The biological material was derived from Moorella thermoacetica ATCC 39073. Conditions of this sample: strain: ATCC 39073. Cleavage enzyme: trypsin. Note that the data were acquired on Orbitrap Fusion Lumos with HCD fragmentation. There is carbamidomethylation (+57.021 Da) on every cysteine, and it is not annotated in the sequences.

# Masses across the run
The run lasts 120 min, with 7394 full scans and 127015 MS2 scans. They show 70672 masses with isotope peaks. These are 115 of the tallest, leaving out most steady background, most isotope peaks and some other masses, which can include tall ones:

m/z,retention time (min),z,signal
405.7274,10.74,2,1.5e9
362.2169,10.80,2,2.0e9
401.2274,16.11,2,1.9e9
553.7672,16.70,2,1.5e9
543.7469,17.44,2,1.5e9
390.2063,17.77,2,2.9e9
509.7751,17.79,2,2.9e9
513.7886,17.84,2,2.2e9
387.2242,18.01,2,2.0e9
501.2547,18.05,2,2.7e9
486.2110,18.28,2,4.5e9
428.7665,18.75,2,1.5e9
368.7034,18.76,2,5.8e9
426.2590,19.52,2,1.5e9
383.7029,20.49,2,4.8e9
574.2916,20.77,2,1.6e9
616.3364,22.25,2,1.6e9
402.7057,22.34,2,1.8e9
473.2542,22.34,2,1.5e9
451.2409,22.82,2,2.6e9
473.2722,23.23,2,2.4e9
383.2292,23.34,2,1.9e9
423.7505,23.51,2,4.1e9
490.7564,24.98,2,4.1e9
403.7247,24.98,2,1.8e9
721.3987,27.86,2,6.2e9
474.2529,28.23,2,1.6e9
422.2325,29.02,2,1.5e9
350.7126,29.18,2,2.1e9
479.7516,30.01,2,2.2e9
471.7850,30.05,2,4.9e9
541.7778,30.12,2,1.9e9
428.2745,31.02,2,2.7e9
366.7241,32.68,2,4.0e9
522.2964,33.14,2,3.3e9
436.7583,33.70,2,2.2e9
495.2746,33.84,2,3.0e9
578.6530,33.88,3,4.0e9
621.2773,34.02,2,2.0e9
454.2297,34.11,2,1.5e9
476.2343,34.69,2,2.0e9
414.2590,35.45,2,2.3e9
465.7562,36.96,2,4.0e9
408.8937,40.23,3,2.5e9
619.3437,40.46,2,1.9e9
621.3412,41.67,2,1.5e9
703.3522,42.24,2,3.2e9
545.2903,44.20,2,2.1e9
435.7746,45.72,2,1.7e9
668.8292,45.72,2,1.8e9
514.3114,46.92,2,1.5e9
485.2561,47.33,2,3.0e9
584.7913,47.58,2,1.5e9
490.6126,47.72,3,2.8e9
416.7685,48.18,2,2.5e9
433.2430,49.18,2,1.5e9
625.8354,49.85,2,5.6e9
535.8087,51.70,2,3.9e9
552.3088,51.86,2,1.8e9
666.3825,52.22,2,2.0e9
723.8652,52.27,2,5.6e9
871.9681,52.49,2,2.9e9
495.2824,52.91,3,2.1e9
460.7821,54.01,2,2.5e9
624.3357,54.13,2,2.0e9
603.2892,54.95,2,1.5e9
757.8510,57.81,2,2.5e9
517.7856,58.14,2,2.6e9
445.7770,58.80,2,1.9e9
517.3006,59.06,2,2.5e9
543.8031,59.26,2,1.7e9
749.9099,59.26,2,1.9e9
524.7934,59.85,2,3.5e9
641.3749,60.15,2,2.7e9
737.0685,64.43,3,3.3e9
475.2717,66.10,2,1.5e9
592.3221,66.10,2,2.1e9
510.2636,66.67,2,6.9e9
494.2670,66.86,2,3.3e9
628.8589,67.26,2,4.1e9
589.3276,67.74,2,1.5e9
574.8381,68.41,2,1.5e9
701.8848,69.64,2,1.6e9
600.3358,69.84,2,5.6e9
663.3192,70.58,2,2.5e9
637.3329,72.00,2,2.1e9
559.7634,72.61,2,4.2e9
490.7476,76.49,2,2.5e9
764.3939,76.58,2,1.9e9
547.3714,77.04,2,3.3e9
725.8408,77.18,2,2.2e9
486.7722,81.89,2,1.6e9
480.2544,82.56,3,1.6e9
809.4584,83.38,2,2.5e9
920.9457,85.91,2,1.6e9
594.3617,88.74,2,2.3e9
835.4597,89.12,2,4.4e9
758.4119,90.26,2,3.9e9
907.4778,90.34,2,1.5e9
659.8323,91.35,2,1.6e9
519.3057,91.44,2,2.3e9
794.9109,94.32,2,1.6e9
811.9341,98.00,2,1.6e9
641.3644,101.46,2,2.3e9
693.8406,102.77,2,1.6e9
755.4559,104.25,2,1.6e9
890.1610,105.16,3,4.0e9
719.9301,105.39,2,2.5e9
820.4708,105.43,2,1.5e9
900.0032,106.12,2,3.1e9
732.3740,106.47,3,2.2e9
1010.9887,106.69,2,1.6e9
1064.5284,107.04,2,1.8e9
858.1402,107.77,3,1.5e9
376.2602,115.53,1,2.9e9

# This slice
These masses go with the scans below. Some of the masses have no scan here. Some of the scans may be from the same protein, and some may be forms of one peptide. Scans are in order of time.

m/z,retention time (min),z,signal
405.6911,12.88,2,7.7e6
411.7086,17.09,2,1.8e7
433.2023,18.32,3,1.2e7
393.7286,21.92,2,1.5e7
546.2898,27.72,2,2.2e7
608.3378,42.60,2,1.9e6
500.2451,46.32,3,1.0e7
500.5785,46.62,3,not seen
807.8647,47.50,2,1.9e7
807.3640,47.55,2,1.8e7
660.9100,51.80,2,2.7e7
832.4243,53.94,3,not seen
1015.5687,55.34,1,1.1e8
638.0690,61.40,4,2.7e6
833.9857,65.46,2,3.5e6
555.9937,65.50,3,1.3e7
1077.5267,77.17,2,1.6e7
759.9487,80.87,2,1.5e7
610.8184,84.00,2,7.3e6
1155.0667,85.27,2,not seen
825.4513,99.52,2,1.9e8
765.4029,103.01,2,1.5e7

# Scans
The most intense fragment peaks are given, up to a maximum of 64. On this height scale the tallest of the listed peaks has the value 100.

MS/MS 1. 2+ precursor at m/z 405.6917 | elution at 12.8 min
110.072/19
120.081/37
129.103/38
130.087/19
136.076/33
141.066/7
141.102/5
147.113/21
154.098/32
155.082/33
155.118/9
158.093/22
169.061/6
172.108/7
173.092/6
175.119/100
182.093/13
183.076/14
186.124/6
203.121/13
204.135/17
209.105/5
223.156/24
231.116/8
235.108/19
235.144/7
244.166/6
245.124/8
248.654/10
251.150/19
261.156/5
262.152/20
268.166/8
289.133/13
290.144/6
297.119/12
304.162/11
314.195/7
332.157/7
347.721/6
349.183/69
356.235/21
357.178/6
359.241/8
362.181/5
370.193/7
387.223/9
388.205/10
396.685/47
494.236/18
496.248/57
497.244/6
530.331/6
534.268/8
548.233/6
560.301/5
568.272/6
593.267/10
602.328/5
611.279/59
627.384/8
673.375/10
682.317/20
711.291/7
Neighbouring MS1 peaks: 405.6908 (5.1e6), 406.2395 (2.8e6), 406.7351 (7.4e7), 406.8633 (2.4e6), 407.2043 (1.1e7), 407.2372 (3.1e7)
Marked peaks: {"y1 +R": 175.119, "y2 +S": 262.152, "y3 +S": 349.183, "y4 +F": 496.248, "y5 +D": 611.279, "y6 +A": 682.317, "y1-17": 158.093, "y2-17": 245.124, "y3-17": 332.157, "y5-18": 593.267, "b2-18": 182.093, "b2-17": 183.076, "b3-18": 297.119, "a2": 172.108, "precursor-18^2": 396.685, "int FS": 235.108, "F immonium": 120.081}
Peptide call: QADFSSR (confidence 99%)

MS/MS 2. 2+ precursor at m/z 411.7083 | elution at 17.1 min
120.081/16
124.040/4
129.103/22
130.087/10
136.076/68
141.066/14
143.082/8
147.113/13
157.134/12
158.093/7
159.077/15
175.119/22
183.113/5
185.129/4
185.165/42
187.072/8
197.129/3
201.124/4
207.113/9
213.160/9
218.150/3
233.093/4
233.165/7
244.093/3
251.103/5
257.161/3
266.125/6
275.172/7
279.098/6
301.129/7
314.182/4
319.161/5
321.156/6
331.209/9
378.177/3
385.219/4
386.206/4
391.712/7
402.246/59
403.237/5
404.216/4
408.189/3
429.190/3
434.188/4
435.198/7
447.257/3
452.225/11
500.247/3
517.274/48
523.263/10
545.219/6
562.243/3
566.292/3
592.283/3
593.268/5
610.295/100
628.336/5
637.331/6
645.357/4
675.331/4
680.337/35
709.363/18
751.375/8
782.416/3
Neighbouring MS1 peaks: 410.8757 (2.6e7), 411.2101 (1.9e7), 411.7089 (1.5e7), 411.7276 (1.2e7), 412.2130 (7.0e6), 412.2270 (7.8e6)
Marked peaks: {"y1 +R": 175.119, "y3 +GV": 331.209, "y4 +A": 402.246, "y5 +D": 517.274, "y6 +Y": 680.337, "y7 +A": 751.375, "b2 +AA": 143.082, "y1-17": 158.093, "y2-17": 257.161, "y3-17": 314.182, "y4-17": 385.219, "y5-17": 500.247, "int DAG": 244.093, "Y immonium": 136.076}
Peptide call: AAYDAGVR (confidence 99%)
Looks chimeric with: IVSAGGYR, 2+, precursor 411.73. Ions: b2 213.160, y4 452.225, y5 523.263, y6 610.295, y7 709.363

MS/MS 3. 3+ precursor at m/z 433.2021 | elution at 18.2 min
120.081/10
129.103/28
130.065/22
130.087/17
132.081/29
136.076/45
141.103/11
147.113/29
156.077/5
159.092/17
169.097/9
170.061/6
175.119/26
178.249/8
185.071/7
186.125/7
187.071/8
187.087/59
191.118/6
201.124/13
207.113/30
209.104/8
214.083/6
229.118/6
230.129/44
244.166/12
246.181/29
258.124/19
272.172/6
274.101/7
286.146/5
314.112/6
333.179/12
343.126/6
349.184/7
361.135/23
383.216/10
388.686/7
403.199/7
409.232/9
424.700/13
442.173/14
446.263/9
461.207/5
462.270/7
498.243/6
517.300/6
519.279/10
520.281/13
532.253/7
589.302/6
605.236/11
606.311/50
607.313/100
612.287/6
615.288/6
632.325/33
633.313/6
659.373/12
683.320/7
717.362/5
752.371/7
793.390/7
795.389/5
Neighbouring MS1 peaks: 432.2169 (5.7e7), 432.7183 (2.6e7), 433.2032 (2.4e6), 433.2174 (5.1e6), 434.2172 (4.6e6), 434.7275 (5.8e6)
Marked peaks: {"y1 +R": 175.119, "y3 +AH": 383.216, "y4 +D": 498.243, "y5 +N": 612.287, "y6 +A": 683.320, "b2 +PA": 169.097, "b4 +FS": 403.199, "a2": 141.103, "F immonium": 120.081}
Peptide call: PAFSPDANDAHR (confidence 90%)

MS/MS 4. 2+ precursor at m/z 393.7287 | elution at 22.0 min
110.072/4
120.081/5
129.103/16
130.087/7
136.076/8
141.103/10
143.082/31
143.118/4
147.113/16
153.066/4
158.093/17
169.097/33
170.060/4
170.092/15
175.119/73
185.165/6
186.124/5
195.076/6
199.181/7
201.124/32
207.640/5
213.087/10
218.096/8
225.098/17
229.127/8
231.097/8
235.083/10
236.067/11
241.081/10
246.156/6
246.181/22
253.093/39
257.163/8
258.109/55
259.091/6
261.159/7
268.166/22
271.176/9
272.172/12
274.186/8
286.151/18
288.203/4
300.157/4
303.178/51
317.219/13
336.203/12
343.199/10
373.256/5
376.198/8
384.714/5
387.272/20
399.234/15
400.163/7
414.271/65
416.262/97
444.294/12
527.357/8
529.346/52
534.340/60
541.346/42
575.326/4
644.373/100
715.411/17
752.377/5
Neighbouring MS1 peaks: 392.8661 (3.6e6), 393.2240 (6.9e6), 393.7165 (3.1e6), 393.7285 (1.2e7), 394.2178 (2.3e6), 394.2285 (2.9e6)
Marked peaks: {"y1 +R": 175.119, "y2 +A": 246.156, "y3 +G": 303.178, "y4 +I": 416.262, "y5 +I": 529.346, "y6 +D": 644.373, "y7 +A": 715.411, "b2 +AA": 143.082, "b3 +D": 258.109, "y1-17": 158.093, "y2-17": 229.127, "y3-17": 286.151, "y4-17": 399.234, "int ADI": 300.157}
Peptide call: AADIIGAR (confidence 99%)

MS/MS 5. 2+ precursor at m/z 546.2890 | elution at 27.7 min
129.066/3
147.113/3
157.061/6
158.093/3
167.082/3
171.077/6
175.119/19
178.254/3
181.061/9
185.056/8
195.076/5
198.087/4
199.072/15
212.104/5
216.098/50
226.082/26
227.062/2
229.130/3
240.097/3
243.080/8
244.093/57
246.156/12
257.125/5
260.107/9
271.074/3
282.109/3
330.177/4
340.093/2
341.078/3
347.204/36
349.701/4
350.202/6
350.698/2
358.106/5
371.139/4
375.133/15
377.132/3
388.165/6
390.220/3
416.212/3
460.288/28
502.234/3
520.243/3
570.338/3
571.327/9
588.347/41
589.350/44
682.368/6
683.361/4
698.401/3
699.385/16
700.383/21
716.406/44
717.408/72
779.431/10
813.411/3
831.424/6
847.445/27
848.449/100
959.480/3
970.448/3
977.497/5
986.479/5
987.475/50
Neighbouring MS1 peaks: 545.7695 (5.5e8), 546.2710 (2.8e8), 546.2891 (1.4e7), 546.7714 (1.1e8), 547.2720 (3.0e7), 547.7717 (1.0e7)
Marked peaks: {"y1 +K": 147.113, "y7": 779.431, "y7^2": 390.220, "b2 +NP": 212.104, "b2-17": 195.076}
Peptide call: NPTPGTYTIK (confidence 90%)
Looks chimeric with: NEMQQITAR, 2+, precursor 545.77. Ions: y1 175.119, b2 244.093, y2 246.156, y3 347.204, b3 375.133, y4 460.288, y5 588.347, y6 716.406, y7 847.445

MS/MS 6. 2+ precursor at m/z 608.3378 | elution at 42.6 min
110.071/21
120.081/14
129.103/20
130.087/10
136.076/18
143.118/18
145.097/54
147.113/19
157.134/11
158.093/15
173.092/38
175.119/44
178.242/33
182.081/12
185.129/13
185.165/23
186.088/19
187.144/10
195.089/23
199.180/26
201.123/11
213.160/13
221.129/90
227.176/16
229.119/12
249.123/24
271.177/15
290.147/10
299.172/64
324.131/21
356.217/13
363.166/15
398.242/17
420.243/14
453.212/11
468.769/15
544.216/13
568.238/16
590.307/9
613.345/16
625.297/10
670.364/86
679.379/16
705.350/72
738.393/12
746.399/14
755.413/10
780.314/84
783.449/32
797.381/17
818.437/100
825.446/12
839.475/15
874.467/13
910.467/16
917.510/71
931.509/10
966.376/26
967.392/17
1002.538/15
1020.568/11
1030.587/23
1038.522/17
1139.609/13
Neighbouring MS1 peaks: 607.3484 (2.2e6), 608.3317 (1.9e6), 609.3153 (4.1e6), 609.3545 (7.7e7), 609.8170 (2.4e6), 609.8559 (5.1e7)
Marked peaks: {"y1 +R": 175.119, "y7": 705.350, "y8 +I": 818.437, "y9 +V": 917.510, "y10 +L": 1030.587, "b2 +NA": 186.088, "b3 +L": 299.172, "b4 +V": 398.242, "a2": 158.093, "a3": 271.177}
Peptide call: NALVIGASESVR (confidence 85%); alternatively anything else (confidence 15%)

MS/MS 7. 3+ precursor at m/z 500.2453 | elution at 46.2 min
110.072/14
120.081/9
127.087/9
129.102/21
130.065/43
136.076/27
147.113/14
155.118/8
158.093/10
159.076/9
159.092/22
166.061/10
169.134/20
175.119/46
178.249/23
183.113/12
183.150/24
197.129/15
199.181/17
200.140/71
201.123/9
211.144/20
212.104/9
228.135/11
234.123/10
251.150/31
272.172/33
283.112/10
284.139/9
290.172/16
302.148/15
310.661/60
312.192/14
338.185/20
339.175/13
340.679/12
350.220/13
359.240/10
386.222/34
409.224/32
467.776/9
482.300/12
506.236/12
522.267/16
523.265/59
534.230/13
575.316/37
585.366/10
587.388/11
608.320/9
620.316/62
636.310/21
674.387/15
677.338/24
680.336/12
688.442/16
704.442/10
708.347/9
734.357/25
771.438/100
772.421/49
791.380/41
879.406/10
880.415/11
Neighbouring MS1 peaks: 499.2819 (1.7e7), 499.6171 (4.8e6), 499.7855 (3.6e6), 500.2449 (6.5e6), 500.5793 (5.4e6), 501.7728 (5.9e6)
Marked peaks: {"y1 +R": 175.119, "y2 +Y": 338.185, "y3 +A": 409.224, "y4 +N": 523.265, "y5 +P": 620.316, "y5^2": 310.661, "y6 +G": 677.338, "y6^2": 339.175, "y7 +G": 734.357, "y8 +G": 791.380, "b2 +IH": 251.150, "b3 +V": 350.220, "b5 +DG": 522.267, "b6 +W": 708.347, "b9 +GGG": 879.406, "y1-17": 158.093, "y4-17": 506.236, "y5-17^2": 302.148, "int PN": 212.104, "H immonium": 110.072, "Y immonium": 136.076, "W immonium": 159.092, "b9+i": 880.415}
Peptide call: IHVDGWGGGPNAYR (confidence 99%)
Looks chimeric with: NLPVTDALR, 2+, precursor 499.79. Ions: b2 228.135, y3 359.240, y5 575.316, y6 674.387, y7 771.438

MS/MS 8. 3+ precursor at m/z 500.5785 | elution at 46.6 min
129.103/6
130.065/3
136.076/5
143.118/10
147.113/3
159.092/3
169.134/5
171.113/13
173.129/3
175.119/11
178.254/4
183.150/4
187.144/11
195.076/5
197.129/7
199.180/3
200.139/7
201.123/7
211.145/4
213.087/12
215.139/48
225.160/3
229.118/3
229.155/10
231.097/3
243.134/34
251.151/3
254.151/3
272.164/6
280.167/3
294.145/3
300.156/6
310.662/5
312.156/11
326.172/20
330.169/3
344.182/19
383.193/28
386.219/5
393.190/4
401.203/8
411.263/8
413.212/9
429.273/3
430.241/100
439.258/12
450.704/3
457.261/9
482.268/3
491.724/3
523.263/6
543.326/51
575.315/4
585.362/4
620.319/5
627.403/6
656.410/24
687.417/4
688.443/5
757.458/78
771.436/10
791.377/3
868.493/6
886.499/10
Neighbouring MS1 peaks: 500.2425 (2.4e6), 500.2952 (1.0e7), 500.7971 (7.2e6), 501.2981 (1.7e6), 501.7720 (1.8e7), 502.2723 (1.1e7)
Marked peaks: {"y1 +R": 175.119, "y4 +NAY": 523.263, "y5 +P": 620.319, "y5^2": 310.662, "y8 +GGG": 791.377, "b2 +IH": 251.151, "Y immonium": 136.076, "W immonium": 159.092}
Peptide call: IHVDGWGGGPNAYR as its M+1 isotope (confidence 60%); alternatively anything else (confidence 40%)

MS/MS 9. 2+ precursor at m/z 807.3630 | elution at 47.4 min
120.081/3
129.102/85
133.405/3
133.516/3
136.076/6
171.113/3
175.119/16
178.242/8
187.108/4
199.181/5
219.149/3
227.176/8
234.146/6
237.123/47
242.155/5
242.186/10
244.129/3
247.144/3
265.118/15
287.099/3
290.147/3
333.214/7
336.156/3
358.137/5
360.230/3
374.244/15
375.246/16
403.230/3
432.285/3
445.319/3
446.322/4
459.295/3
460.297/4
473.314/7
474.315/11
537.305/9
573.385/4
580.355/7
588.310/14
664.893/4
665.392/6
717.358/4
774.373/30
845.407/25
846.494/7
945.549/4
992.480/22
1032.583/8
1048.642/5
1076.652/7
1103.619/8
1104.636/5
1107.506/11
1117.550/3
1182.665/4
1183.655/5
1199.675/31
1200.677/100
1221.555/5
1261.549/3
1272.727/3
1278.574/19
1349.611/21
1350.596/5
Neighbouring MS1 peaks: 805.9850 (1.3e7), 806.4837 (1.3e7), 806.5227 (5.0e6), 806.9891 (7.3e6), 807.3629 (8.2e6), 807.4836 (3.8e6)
Marked peaks: {"y1 +R": 175.119, "y2 +D": 290.147, "y3 +L": 403.230, "y5 +GQ": 588.310, "y6 +E": 717.358, "y7 +G": 774.373, "y8 +A": 845.407, "y9 +F": 992.480, "y10 +D": 1107.506, "y11 +N": 1221.555, "y12 +G": 1278.574, "y13 +A": 1349.611, "b2 +TY": 265.118, "b3 +A": 336.156, "y12-17": 1261.549, "a2": 237.123, "int GND": 287.099, "int AGND": 358.137, "F immonium": 120.081, "Y immonium": 136.076}
Peptide call: TYAGNDFAGEGQLDR (confidence 99%)

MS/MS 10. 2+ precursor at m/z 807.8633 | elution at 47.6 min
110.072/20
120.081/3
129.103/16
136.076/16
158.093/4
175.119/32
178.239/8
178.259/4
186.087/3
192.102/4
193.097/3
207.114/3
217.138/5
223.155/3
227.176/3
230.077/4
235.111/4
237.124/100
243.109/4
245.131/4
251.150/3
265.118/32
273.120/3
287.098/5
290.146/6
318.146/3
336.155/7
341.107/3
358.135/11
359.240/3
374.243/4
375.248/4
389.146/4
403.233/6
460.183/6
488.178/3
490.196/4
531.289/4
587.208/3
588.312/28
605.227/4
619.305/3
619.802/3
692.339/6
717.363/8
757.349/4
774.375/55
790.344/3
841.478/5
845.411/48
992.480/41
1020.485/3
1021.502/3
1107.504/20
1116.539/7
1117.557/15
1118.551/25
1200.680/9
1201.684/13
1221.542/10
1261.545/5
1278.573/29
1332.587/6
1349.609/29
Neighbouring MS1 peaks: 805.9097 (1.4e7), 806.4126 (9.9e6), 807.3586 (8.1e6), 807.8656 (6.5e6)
Marked peaks: {"y1 +R": 175.119, "y2 +D": 290.146, "y3 +L": 403.233, "y4 +Q": 531.289, "y5 +G": 588.312, "y7 +GE": 774.375, "y8 +A": 845.411, "y9 +F": 992.480, "y10 +D": 1107.504, "y11 +N": 1221.542, "y12 +G": 1278.573, "y13 +A": 1349.609, "b2 +TY": 265.118, "b3 +A": 336.155, "y1-17": 158.093, "y2-17": 273.120, "y7-17": 757.349, "y12-17": 1261.545, "y13-17": 1332.587, "b3-18": 318.146, "b5-17": 490.196, "b6-17": 605.227, "a2": 237.124, "int GQ": 186.087, "int ND": 230.077, "int AGN": 243.109, "int GND": 287.098, "int AGND": 358.135, "F immonium": 120.081, "Y immonium": 136.076}
Peptide call: TYAGNDFAGEGQLDR as its M+1 isotope (confidence 99%)

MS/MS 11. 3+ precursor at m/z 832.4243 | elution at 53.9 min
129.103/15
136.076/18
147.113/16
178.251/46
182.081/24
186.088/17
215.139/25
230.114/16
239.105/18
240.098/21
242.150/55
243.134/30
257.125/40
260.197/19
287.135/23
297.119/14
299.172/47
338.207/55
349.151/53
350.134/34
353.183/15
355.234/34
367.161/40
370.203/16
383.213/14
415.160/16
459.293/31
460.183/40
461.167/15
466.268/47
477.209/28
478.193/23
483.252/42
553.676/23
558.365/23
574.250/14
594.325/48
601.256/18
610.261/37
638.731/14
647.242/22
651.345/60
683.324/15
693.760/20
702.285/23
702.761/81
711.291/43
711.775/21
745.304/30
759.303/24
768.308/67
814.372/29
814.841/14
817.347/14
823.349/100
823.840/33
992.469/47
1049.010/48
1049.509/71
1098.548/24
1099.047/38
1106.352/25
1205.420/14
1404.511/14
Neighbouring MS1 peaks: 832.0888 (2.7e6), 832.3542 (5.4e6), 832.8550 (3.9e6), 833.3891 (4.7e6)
Marked peaks: {"y3 +AHR": 383.213, "y6 +AND": 683.324, "y19^2": 992.469, "y20^2 +I": 1049.010, "y21^2 +V": 1098.548, "b2 +NA": 186.088, "b3 +L": 299.172, "y20^2+i": 1049.509, "y21^2+i": 1099.047}
Peptide call: NALVIGASESVRPAFSPDANDAHR as its M+1 isotope (confidence 90%)

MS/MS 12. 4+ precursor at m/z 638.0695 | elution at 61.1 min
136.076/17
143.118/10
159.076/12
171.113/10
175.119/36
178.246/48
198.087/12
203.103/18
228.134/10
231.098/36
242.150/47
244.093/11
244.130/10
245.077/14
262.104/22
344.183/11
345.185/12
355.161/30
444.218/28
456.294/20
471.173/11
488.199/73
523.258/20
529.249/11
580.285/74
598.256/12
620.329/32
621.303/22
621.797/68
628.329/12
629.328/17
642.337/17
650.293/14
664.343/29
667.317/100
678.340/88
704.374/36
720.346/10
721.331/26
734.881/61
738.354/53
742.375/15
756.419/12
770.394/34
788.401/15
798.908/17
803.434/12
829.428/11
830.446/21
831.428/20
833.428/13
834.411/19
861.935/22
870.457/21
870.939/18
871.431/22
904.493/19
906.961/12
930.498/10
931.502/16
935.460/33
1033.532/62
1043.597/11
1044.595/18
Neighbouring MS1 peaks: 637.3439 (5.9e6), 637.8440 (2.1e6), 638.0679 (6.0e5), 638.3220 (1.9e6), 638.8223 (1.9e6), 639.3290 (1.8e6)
Marked peaks: {"y1 +R": 175.119, "y4 +GQY": 523.258, "y5 +G": 580.285, "y6 +S": 667.317, "y7 +A": 738.354, "y25^3": 788.401, "b13^2": 621.797, "b14^2 +I": 678.340, "b15^2 +I": 734.881, "b16^2 +A": 770.394, "b17^2 +G": 798.908, "b19^2 +SG": 870.939, "y6-17": 650.293, "y7-18": 720.346, "y7-17": 721.331, "b18-18^2": 833.428, "b19-18^2": 861.935, "a2": 159.076, "int IG-28": 143.118, "int IG": 171.113, "Y immonium": 136.076}
Peptide call: ADDPIGHGTHLAGIIAGSGAASGGQYR (confidence 90%)
Looks chimeric with: LQETVFLPGDR, 2+, precursor 637.84. Ions: b2 242.150, y4 444.218, y6 704.374, y8 904.493, y9 1033.532

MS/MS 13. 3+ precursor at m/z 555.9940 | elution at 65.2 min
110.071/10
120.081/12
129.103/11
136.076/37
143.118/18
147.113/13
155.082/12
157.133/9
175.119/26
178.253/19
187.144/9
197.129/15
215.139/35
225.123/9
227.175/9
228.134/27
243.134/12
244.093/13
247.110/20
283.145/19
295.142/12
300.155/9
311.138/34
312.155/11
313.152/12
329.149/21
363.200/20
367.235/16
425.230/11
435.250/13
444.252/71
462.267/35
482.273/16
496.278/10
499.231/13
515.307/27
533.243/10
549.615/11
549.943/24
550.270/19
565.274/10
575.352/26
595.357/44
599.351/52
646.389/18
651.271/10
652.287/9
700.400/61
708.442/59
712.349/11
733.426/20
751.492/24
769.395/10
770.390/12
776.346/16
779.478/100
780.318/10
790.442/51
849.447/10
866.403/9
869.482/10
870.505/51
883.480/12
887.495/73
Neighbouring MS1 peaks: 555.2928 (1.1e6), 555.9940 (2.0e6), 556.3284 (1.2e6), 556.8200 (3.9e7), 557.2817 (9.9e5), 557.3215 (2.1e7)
Marked peaks: {"y1 +R": 175.119, "y3 +ST": 363.200, "y4 +V": 462.267, "y5 +L": 575.352, "y6 +A": 646.389, "y7 +S": 733.426, "y8 +G": 790.442, "y9 +P": 887.495, "y9^2": 444.252, "b4": 482.273, "b5 +L": 595.357, "b6 +L": 708.442, "b7 +A": 779.478, "y9-18": 869.482, "y9-18^2": 435.250, "int PG": 155.082, "int LL": 227.175, "int APGS": 313.152}
Peptide call: LRPDLLAPGSALVSTR (confidence 99%)
Looks chimeric with: ELGITPDLVR, 2+, precursor 556.82. Ions: b2 243.134, b3 300.155, y5 599.351, y6 700.400, y8 870.505

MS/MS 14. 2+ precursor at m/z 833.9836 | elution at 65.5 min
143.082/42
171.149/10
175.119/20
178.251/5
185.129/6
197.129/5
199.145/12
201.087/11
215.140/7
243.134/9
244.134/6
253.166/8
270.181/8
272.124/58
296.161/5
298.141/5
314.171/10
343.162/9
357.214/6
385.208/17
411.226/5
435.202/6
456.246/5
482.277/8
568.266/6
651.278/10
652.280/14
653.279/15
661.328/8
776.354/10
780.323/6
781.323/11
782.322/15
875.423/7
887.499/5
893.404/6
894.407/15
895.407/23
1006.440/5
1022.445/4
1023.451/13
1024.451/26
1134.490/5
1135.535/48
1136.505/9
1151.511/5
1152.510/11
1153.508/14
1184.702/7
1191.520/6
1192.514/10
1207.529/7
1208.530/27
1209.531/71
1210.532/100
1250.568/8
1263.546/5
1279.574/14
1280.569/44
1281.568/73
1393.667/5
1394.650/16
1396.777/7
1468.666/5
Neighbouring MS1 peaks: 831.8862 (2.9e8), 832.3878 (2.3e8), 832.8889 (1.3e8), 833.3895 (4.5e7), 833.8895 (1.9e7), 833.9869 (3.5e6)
Marked peaks: {"y1 +R": 175.119, "y9": 887.499, "y12 +LLA": 1184.702, "y14 +PD": 1396.777, "b4": 482.277, "b2-17": 253.166}
Peptide call: LRPDLLAPGSALVSTR as its M+1 isotope (confidence 40%); alternatively anything else (confidence 60%)

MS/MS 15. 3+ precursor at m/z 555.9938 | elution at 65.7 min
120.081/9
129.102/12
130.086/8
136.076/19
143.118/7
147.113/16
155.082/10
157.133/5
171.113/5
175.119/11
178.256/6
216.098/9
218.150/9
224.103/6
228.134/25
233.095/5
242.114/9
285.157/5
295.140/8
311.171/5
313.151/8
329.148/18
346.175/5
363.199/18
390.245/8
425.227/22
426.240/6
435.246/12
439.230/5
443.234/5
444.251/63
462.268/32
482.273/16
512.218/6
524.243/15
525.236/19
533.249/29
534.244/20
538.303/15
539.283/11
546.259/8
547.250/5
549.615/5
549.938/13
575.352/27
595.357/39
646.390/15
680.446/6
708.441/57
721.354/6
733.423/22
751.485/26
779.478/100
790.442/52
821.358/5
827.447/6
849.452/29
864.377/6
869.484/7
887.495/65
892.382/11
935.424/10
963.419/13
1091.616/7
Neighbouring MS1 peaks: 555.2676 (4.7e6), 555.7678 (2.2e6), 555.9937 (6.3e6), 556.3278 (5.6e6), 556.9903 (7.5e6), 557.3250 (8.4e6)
The same precursor as scan 13. Shared peaks include scan 13's y3, y4, y5, y6, y7, y8, y9 and y9^2.
Marked peaks: {"y1 +R": 175.119, "y3 +ST": 363.199, "y4 +V": 462.268, "y5 +L": 575.352, "y6 +A": 646.390, "y7 +S": 733.423, "y8 +G": 790.442, "y9 +P": 887.495, "y9^2": 444.251, "b4": 482.273, "b5 +L": 595.357, "b6 +L": 708.441, "b7 +A": 779.478, "b7^2": 390.245, "b11": 1091.616, "y3-17": 346.175, "y9-18": 869.484, "y9-18^2": 435.246, "a6": 680.446, "a7": 751.485, "int PG": 155.082, "int GSA": 216.098, "int PGS-18": 224.103, "int PGS": 242.114, "int APGS": 313.151}
Peptide call: LRPDLLAPGSALVSTR (confidence 99%)

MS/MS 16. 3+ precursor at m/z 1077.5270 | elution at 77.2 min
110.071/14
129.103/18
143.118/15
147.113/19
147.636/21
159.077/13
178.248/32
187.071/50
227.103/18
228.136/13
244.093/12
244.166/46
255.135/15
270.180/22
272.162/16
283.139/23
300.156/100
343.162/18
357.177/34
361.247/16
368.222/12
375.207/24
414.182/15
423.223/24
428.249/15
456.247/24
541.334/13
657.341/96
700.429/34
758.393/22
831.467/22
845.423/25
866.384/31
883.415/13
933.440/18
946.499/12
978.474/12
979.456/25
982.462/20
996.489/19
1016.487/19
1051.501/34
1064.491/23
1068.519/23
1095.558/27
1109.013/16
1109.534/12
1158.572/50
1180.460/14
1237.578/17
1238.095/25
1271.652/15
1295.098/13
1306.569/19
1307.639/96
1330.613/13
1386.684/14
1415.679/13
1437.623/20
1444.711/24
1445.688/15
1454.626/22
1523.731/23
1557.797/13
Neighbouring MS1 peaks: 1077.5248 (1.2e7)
Marked peaks: {"y1 +K": 147.113, "y2 +P": 244.166, "y3 +M": 375.207, "y6 +PGQ": 657.341, "y7 +T": 758.393, "y8 +S": 845.423, "y9 +H": 982.462, "y10 +L": 1095.558, "y12 +PD": 1307.639, "y13 +H": 1444.711, "y14 +I": 1557.797, "y20^2": 1051.501, "y21^2 +D": 1109.013, "y24^2 +SGL": 1237.578, "y25^2 +D": 1295.098, "y26^2 +A": 1330.613, "y28^2 +GL": 1415.679, "b2 +GE": 187.071, "b3 +I": 300.156, "b5 +VG": 456.247, "y1-18": 129.103, "y18-18^2": 978.474, "b12-18": 1109.534, "a2": 159.077, "a3": 272.162, "a5": 428.249, "int DAG": 244.093, "int IVG": 270.180, "int PGQ": 283.139, "int STPG": 343.162, "int GLAD": 357.177, "int PGQM": 414.182, "H immonium": 110.071}
Peptide call: GEIVGLADSGLDAGSVDDIHPDLHSTPGQMPK as its M+2 isotope (confidence 99%)

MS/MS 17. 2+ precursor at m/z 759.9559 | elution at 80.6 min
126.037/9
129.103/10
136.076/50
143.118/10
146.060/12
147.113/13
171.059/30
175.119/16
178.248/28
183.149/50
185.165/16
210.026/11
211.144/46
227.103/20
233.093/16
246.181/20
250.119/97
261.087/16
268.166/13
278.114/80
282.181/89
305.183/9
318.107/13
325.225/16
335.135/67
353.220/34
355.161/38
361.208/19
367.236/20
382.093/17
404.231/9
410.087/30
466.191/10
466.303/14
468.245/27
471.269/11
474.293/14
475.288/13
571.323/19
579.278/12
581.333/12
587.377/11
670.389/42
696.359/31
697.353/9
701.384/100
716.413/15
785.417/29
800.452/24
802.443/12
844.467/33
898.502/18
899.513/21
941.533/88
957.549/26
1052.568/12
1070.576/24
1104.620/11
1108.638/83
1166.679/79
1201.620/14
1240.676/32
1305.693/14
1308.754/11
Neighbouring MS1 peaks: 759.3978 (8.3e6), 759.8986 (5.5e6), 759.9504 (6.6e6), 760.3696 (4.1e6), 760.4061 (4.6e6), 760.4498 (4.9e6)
Marked peaks: {"y1 +K": 147.113, "y3 +TG": 305.183, "y5 +GL": 475.288, "y7 +PE": 701.384, "y8 +V": 800.452, "y9 +V": 899.513, "y12 +PGL": 1166.679, "y14 +AA": 1308.754, "b2 +PL": 211.144, "b3 +A": 282.181, "b4 +A": 353.220, "y1-18": 129.103, "a2": 183.149, "a4": 325.225, "int PGL": 268.166, "int PGLV": 367.236, "int PGLVV": 466.303}
Peptide call: PLAAPGLVVPEGLTGK (confidence 90%)

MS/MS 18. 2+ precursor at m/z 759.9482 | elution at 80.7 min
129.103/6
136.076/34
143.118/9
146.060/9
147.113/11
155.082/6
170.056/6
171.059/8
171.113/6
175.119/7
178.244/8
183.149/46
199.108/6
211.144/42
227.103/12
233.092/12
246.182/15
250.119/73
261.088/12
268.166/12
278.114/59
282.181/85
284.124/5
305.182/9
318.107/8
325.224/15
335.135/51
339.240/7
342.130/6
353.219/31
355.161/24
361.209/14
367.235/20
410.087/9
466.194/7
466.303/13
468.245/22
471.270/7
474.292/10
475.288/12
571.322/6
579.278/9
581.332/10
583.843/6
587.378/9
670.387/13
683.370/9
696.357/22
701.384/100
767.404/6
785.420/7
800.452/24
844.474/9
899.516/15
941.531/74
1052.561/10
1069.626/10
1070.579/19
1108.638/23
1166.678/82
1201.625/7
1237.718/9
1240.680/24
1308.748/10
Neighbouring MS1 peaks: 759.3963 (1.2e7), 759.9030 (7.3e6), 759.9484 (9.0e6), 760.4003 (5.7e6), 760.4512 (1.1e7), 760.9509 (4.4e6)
Same precursor as scan 17 and at about the same time. Shared peaks include that scan's y1, y3, y5, y7, y8, y9, y12 and y14.
Marked peaks: {"y1 +K": 147.113, "y3 +TG": 305.182, "y5 +GL": 475.288, "y7 +PE": 701.384, "y8 +V": 800.452, "y9 +V": 899.516, "y11 +GL": 1069.626, "y12 +P": 1166.678, "y12^2": 583.843, "y13 +A": 1237.718, "y14 +A": 1308.748, "b2 +PL": 211.144, "b3 +A": 282.181, "b4 +A": 353.219, "y1-18": 129.103, "y7-18": 683.370, "a2": 183.149, "a4": 325.224, "int PGL": 268.166, "int PEG": 284.124, "int PGLV": 367.235, "int PGLVV": 466.303}
Peptide call: PLAAPGLVVPEGLTGK (confidence 99%)

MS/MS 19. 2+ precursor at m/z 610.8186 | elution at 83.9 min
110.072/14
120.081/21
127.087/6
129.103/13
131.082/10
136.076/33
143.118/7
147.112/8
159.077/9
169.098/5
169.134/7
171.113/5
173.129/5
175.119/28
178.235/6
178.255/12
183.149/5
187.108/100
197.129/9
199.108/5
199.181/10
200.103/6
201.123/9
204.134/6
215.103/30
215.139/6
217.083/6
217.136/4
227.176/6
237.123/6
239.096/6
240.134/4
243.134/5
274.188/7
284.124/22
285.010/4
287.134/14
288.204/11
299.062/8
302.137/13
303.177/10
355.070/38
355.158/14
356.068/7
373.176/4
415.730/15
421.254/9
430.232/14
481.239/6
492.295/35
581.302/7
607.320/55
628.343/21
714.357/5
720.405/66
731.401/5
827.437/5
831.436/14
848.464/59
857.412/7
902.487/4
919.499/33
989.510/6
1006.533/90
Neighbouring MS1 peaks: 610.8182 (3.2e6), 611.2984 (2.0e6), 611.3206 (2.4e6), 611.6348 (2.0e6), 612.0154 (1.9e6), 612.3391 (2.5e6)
Marked peaks: {"y1 +R": 175.119, "y2 +V": 274.188, "y3 +F": 421.254, "y4 +A": 492.295, "y5 +D": 607.320, "y6 +I": 720.405, "y7 +Q": 848.464, "y8 +A": 919.499, "y9 +S": 1006.533, "b2 +DV": 215.103, "b3 +S": 302.137, "b4 +A": 373.176, "y7-17": 831.436, "y7-18^2": 415.730, "y9-17": 989.510, "b3-18": 284.124, "b4-18": 355.158, "a2": 187.108, "int SA-28": 131.082, "int SA": 159.077, "int AQ": 200.103, "int SAQ": 287.134, "F immonium": 120.081}
Peptide call: DVSAQIDAFVR (confidence 99%)

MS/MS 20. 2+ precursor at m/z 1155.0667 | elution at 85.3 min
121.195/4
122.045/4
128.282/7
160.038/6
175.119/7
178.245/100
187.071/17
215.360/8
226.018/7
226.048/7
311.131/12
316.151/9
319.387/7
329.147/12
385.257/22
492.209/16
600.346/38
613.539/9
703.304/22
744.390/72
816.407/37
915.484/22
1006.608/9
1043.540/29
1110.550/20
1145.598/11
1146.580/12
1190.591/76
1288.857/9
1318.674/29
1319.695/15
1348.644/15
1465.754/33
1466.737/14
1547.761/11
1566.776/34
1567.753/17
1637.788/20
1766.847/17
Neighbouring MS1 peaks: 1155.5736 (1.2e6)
Marked peaks: {"y1 +R": 175.119, "y3 +PL": 385.257, "y6 +SGA": 600.346, "y8 +TD": 816.407, "y9 +V": 915.484, "y10 +Q": 1043.540, "y12 +QF": 1318.674, "y13 +F": 1465.754, "y14 +T": 1566.776, "y16 +EA": 1766.847, "int QEA-18": 311.131, "int VTD": 316.151, "int QEA": 329.147}
Peptide call: GLGEGQEATFQFQVTDSGAPLR as its M+1 isotope (confidence 90%)

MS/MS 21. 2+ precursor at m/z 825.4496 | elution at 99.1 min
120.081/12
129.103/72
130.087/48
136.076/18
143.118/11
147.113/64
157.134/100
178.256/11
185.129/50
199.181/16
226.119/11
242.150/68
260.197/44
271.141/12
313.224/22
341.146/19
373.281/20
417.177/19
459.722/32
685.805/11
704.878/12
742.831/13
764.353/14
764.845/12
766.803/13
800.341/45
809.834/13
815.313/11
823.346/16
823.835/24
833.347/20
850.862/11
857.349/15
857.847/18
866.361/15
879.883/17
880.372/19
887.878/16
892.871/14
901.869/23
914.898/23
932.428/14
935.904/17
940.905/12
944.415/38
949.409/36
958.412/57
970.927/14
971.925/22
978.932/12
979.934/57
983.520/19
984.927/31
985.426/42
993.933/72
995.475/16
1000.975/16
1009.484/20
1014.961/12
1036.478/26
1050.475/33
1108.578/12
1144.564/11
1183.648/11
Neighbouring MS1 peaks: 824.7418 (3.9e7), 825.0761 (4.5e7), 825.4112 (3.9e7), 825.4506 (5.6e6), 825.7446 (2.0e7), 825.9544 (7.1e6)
Marked peaks: {"y1 +K": 147.113, "y8": 983.520, "y10 +SI": 1183.648, "y13^2 +PGA": 704.878, "b3 +GIA": 242.150, "y1-18": 129.103, "y1-17": 130.087, "a2": 143.118, "F immonium": 120.081, "Y immonium": 136.076}
Peptide call: GIAPGASIYFQGLLDK (confidence 35%); alternatively anything else (confidence 65%)

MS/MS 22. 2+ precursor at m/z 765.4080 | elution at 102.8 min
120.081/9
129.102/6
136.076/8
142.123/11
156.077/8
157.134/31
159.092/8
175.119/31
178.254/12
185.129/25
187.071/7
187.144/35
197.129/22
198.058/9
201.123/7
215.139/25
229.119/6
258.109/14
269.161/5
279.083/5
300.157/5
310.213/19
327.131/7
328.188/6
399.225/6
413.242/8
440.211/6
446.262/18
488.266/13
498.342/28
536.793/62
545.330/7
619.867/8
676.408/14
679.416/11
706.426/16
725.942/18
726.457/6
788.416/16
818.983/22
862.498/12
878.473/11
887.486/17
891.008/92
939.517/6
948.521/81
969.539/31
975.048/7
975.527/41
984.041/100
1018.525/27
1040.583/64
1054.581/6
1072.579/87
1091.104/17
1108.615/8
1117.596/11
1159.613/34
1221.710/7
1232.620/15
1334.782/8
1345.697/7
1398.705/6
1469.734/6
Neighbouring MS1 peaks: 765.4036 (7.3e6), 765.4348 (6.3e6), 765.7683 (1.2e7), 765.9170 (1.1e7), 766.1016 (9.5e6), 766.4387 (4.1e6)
Marked peaks: {"y1 +R": 175.119, "y6": 706.426, "y8 +GD": 878.473, "y9 +P": 975.527, "y9^2": 488.266, "y10 +P": 1072.579, "y10^2": 536.793, "y11 +S": 1159.613, "b2 +EG": 187.071, "b3 +A": 258.109, "b5-18": 440.211, "int DLA": 300.157, "F immonium": 120.081}
Peptide call: EGALSPPGDLASLFR (confidence 90%)
Looks chimeric with: ALLDVMVNEVGLEK, 2+, precursor 765.42. Ions: b2 185.129, b4 413.242, y4 446.262, y5 545.330, y7 788.416, y8 887.486, y9 1018.525, y10 1117.596, y11 1232.620, y12 1345.697

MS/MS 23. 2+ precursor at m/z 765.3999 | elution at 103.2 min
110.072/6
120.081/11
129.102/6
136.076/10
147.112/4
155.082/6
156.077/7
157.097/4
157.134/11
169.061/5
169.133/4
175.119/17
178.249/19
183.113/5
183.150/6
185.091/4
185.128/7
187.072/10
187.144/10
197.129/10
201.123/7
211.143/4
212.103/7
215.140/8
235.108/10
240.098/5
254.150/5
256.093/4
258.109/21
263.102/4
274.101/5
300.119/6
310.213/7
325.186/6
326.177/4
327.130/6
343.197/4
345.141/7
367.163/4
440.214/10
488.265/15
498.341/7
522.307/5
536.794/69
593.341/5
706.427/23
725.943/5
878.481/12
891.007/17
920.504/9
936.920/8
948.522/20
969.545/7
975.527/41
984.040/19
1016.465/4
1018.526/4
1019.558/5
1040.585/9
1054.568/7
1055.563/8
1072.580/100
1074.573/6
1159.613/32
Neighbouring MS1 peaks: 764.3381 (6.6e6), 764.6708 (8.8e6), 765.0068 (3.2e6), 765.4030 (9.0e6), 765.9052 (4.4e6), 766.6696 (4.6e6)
Same precursor as scan 22 and at about the same time. Shared peaks include scan 22's y1, y6, y8, y9, y9^2, y10, y10^2 and y11.
Marked peaks: {"y1 +R": 175.119, "y4 +SLF": 522.307, "y5 +A": 593.341, "y6 +L": 706.427, "y8 +GD": 878.481, "y9 +P": 975.527, "y9^2": 488.265, "y10 +P": 1072.580, "y10^2": 536.794, "y11 +S": 1159.613, "b2 +EG": 187.072, "b3 +A": 258.109, "y10-18": 1054.568, "y10-17": 1055.563, "b2-18": 169.061, "b3-18": 240.098, "b5-18": 440.214, "int PG": 155.082, "int SP-28": 157.097, "int AL-28": 157.134, "int LS-18": 183.113, "int SP": 185.091, "int AL": 185.128, "int LS": 201.123, "int PPGD": 367.163, "F immonium": 120.081}
Peptide call: EGALSPPGDLASLFR (confidence 99%)

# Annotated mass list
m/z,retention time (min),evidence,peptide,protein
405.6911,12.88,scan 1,QADFSSR,"Peptidase S8 and S53, subtilisin, kexin, sedolisin (Q2RFZ3)"
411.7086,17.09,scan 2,AAYDAGVR,"Peptidase S8 and S53, subtilisin, kexin, sedolisin (Q2RFZ3)"
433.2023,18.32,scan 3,PAFSPDANDAHR,"Peptidase S8 and S53, subtilisin, kexin, sedolisin (Q2RFZ3)"
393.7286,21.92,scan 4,AADIIGAR,"Peptidase S8 and S53, subtilisin, kexin, sedolisin (Q2RFZ3)"
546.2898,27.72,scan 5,NPTPGTYTIK,"Peptidase S8 and S53, subtilisin, kexin, sedolisin (Q2RFZ3)"
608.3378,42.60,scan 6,NALVIGASESVR,"Peptidase S8 and S53, subtilisin, kexin, sedolisin (Q2RFZ3)"
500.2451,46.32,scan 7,IHVDGWGGGPNAYR,"Peptidase S8 and S53, subtilisin, kexin, sedolisin (Q2RFZ3)"
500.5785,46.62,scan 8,IHVDGWGGGPNAYR as its M+1 isotope (uncertain),"Peptidase S8 and S53, subtilisin, kexin, sedolisin (Q2RFZ3), if the peptide is right"
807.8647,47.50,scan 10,TYAGNDFAGEGQLDR as its M+1 isotope,"Peptidase S8 and S53, subtilisin, kexin, sedolisin (Q2RFZ3)"
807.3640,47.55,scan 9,TYAGNDFAGEGQLDR,"Peptidase S8 and S53, subtilisin, kexin, sedolisin (Q2RFZ3)"
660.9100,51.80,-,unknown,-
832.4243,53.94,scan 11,NALVIGASESVRPAFSPDANDAHR as its M+1 isotope,"Peptidase S8 and S53, subtilisin, kexin, sedolisin (Q2RFZ3)"
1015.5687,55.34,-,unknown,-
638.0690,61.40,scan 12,ADDPIGHGTHLAGIIAGSGAASGGQYR,"Peptidase S8 and S53, subtilisin, kexin, sedolisin (Q2RFZ3)"
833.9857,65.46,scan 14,LRPDLLAPGSALVSTR as its M+1 isotope (only a guess),"Peptidase S8 and S53, subtilisin, kexin, sedolisin (Q2RFZ3), if the peptide is right"
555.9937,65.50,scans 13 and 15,LRPDLLAPGSALVSTR,"Peptidase S8 and S53, subtilisin, kexin, sedolisin (Q2RFZ3)"
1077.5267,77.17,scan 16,GEIVGLADSGLDAGSVDDIHPDLHSTPGQMPK as its M+2 isotope,"Peptidase S8 and S53, subtilisin, kexin, sedolisin (Q2RFZ3)"
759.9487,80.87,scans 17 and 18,PLAAPGLVVPEGLTGK,"Peptidase S8 and S53, subtilisin, kexin, sedolisin (Q2RFZ3)"
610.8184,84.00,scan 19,DVSAQIDAFVR,"Peptidase S8 and S53, subtilisin, kexin, sedolisin (Q2RFZ3)"
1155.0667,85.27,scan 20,GLGEGQEATFQFQVTDSGAPLR as its M+1 isotope,"Peptidase S8 and S53, subtilisin, kexin, sedolisin (Q2RFZ3)"
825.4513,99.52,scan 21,GIAPGASIYFQGLLDK (only a guess),"Peptidase S8 and S53, subtilisin, kexin, sedolisin (Q2RFZ3), if the peptide is right"
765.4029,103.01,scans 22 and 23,EGALSPPGDLASLFR,"Peptidase S8 and S53, subtilisin, kexin, sedolisin (Q2RFZ3)"

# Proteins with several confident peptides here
- Scans 1, 2, 3, 4, 5, 6, 7, 9, 10, 11, 12, 13, 15, 16, 17, 18, 19, 20, 22 and 23: 16 peptides of Peptidase S8 and S53, subtilisin, kexin, sedolisin (Moth_2364, Q2RFZ3). These scans cover residues 43-98, 111-137, 154-201, 230-260, 268-283, 379-400, 433-447 and 458-467 of its 1234 residues. Scans 8, 14 and 21 may belong here too.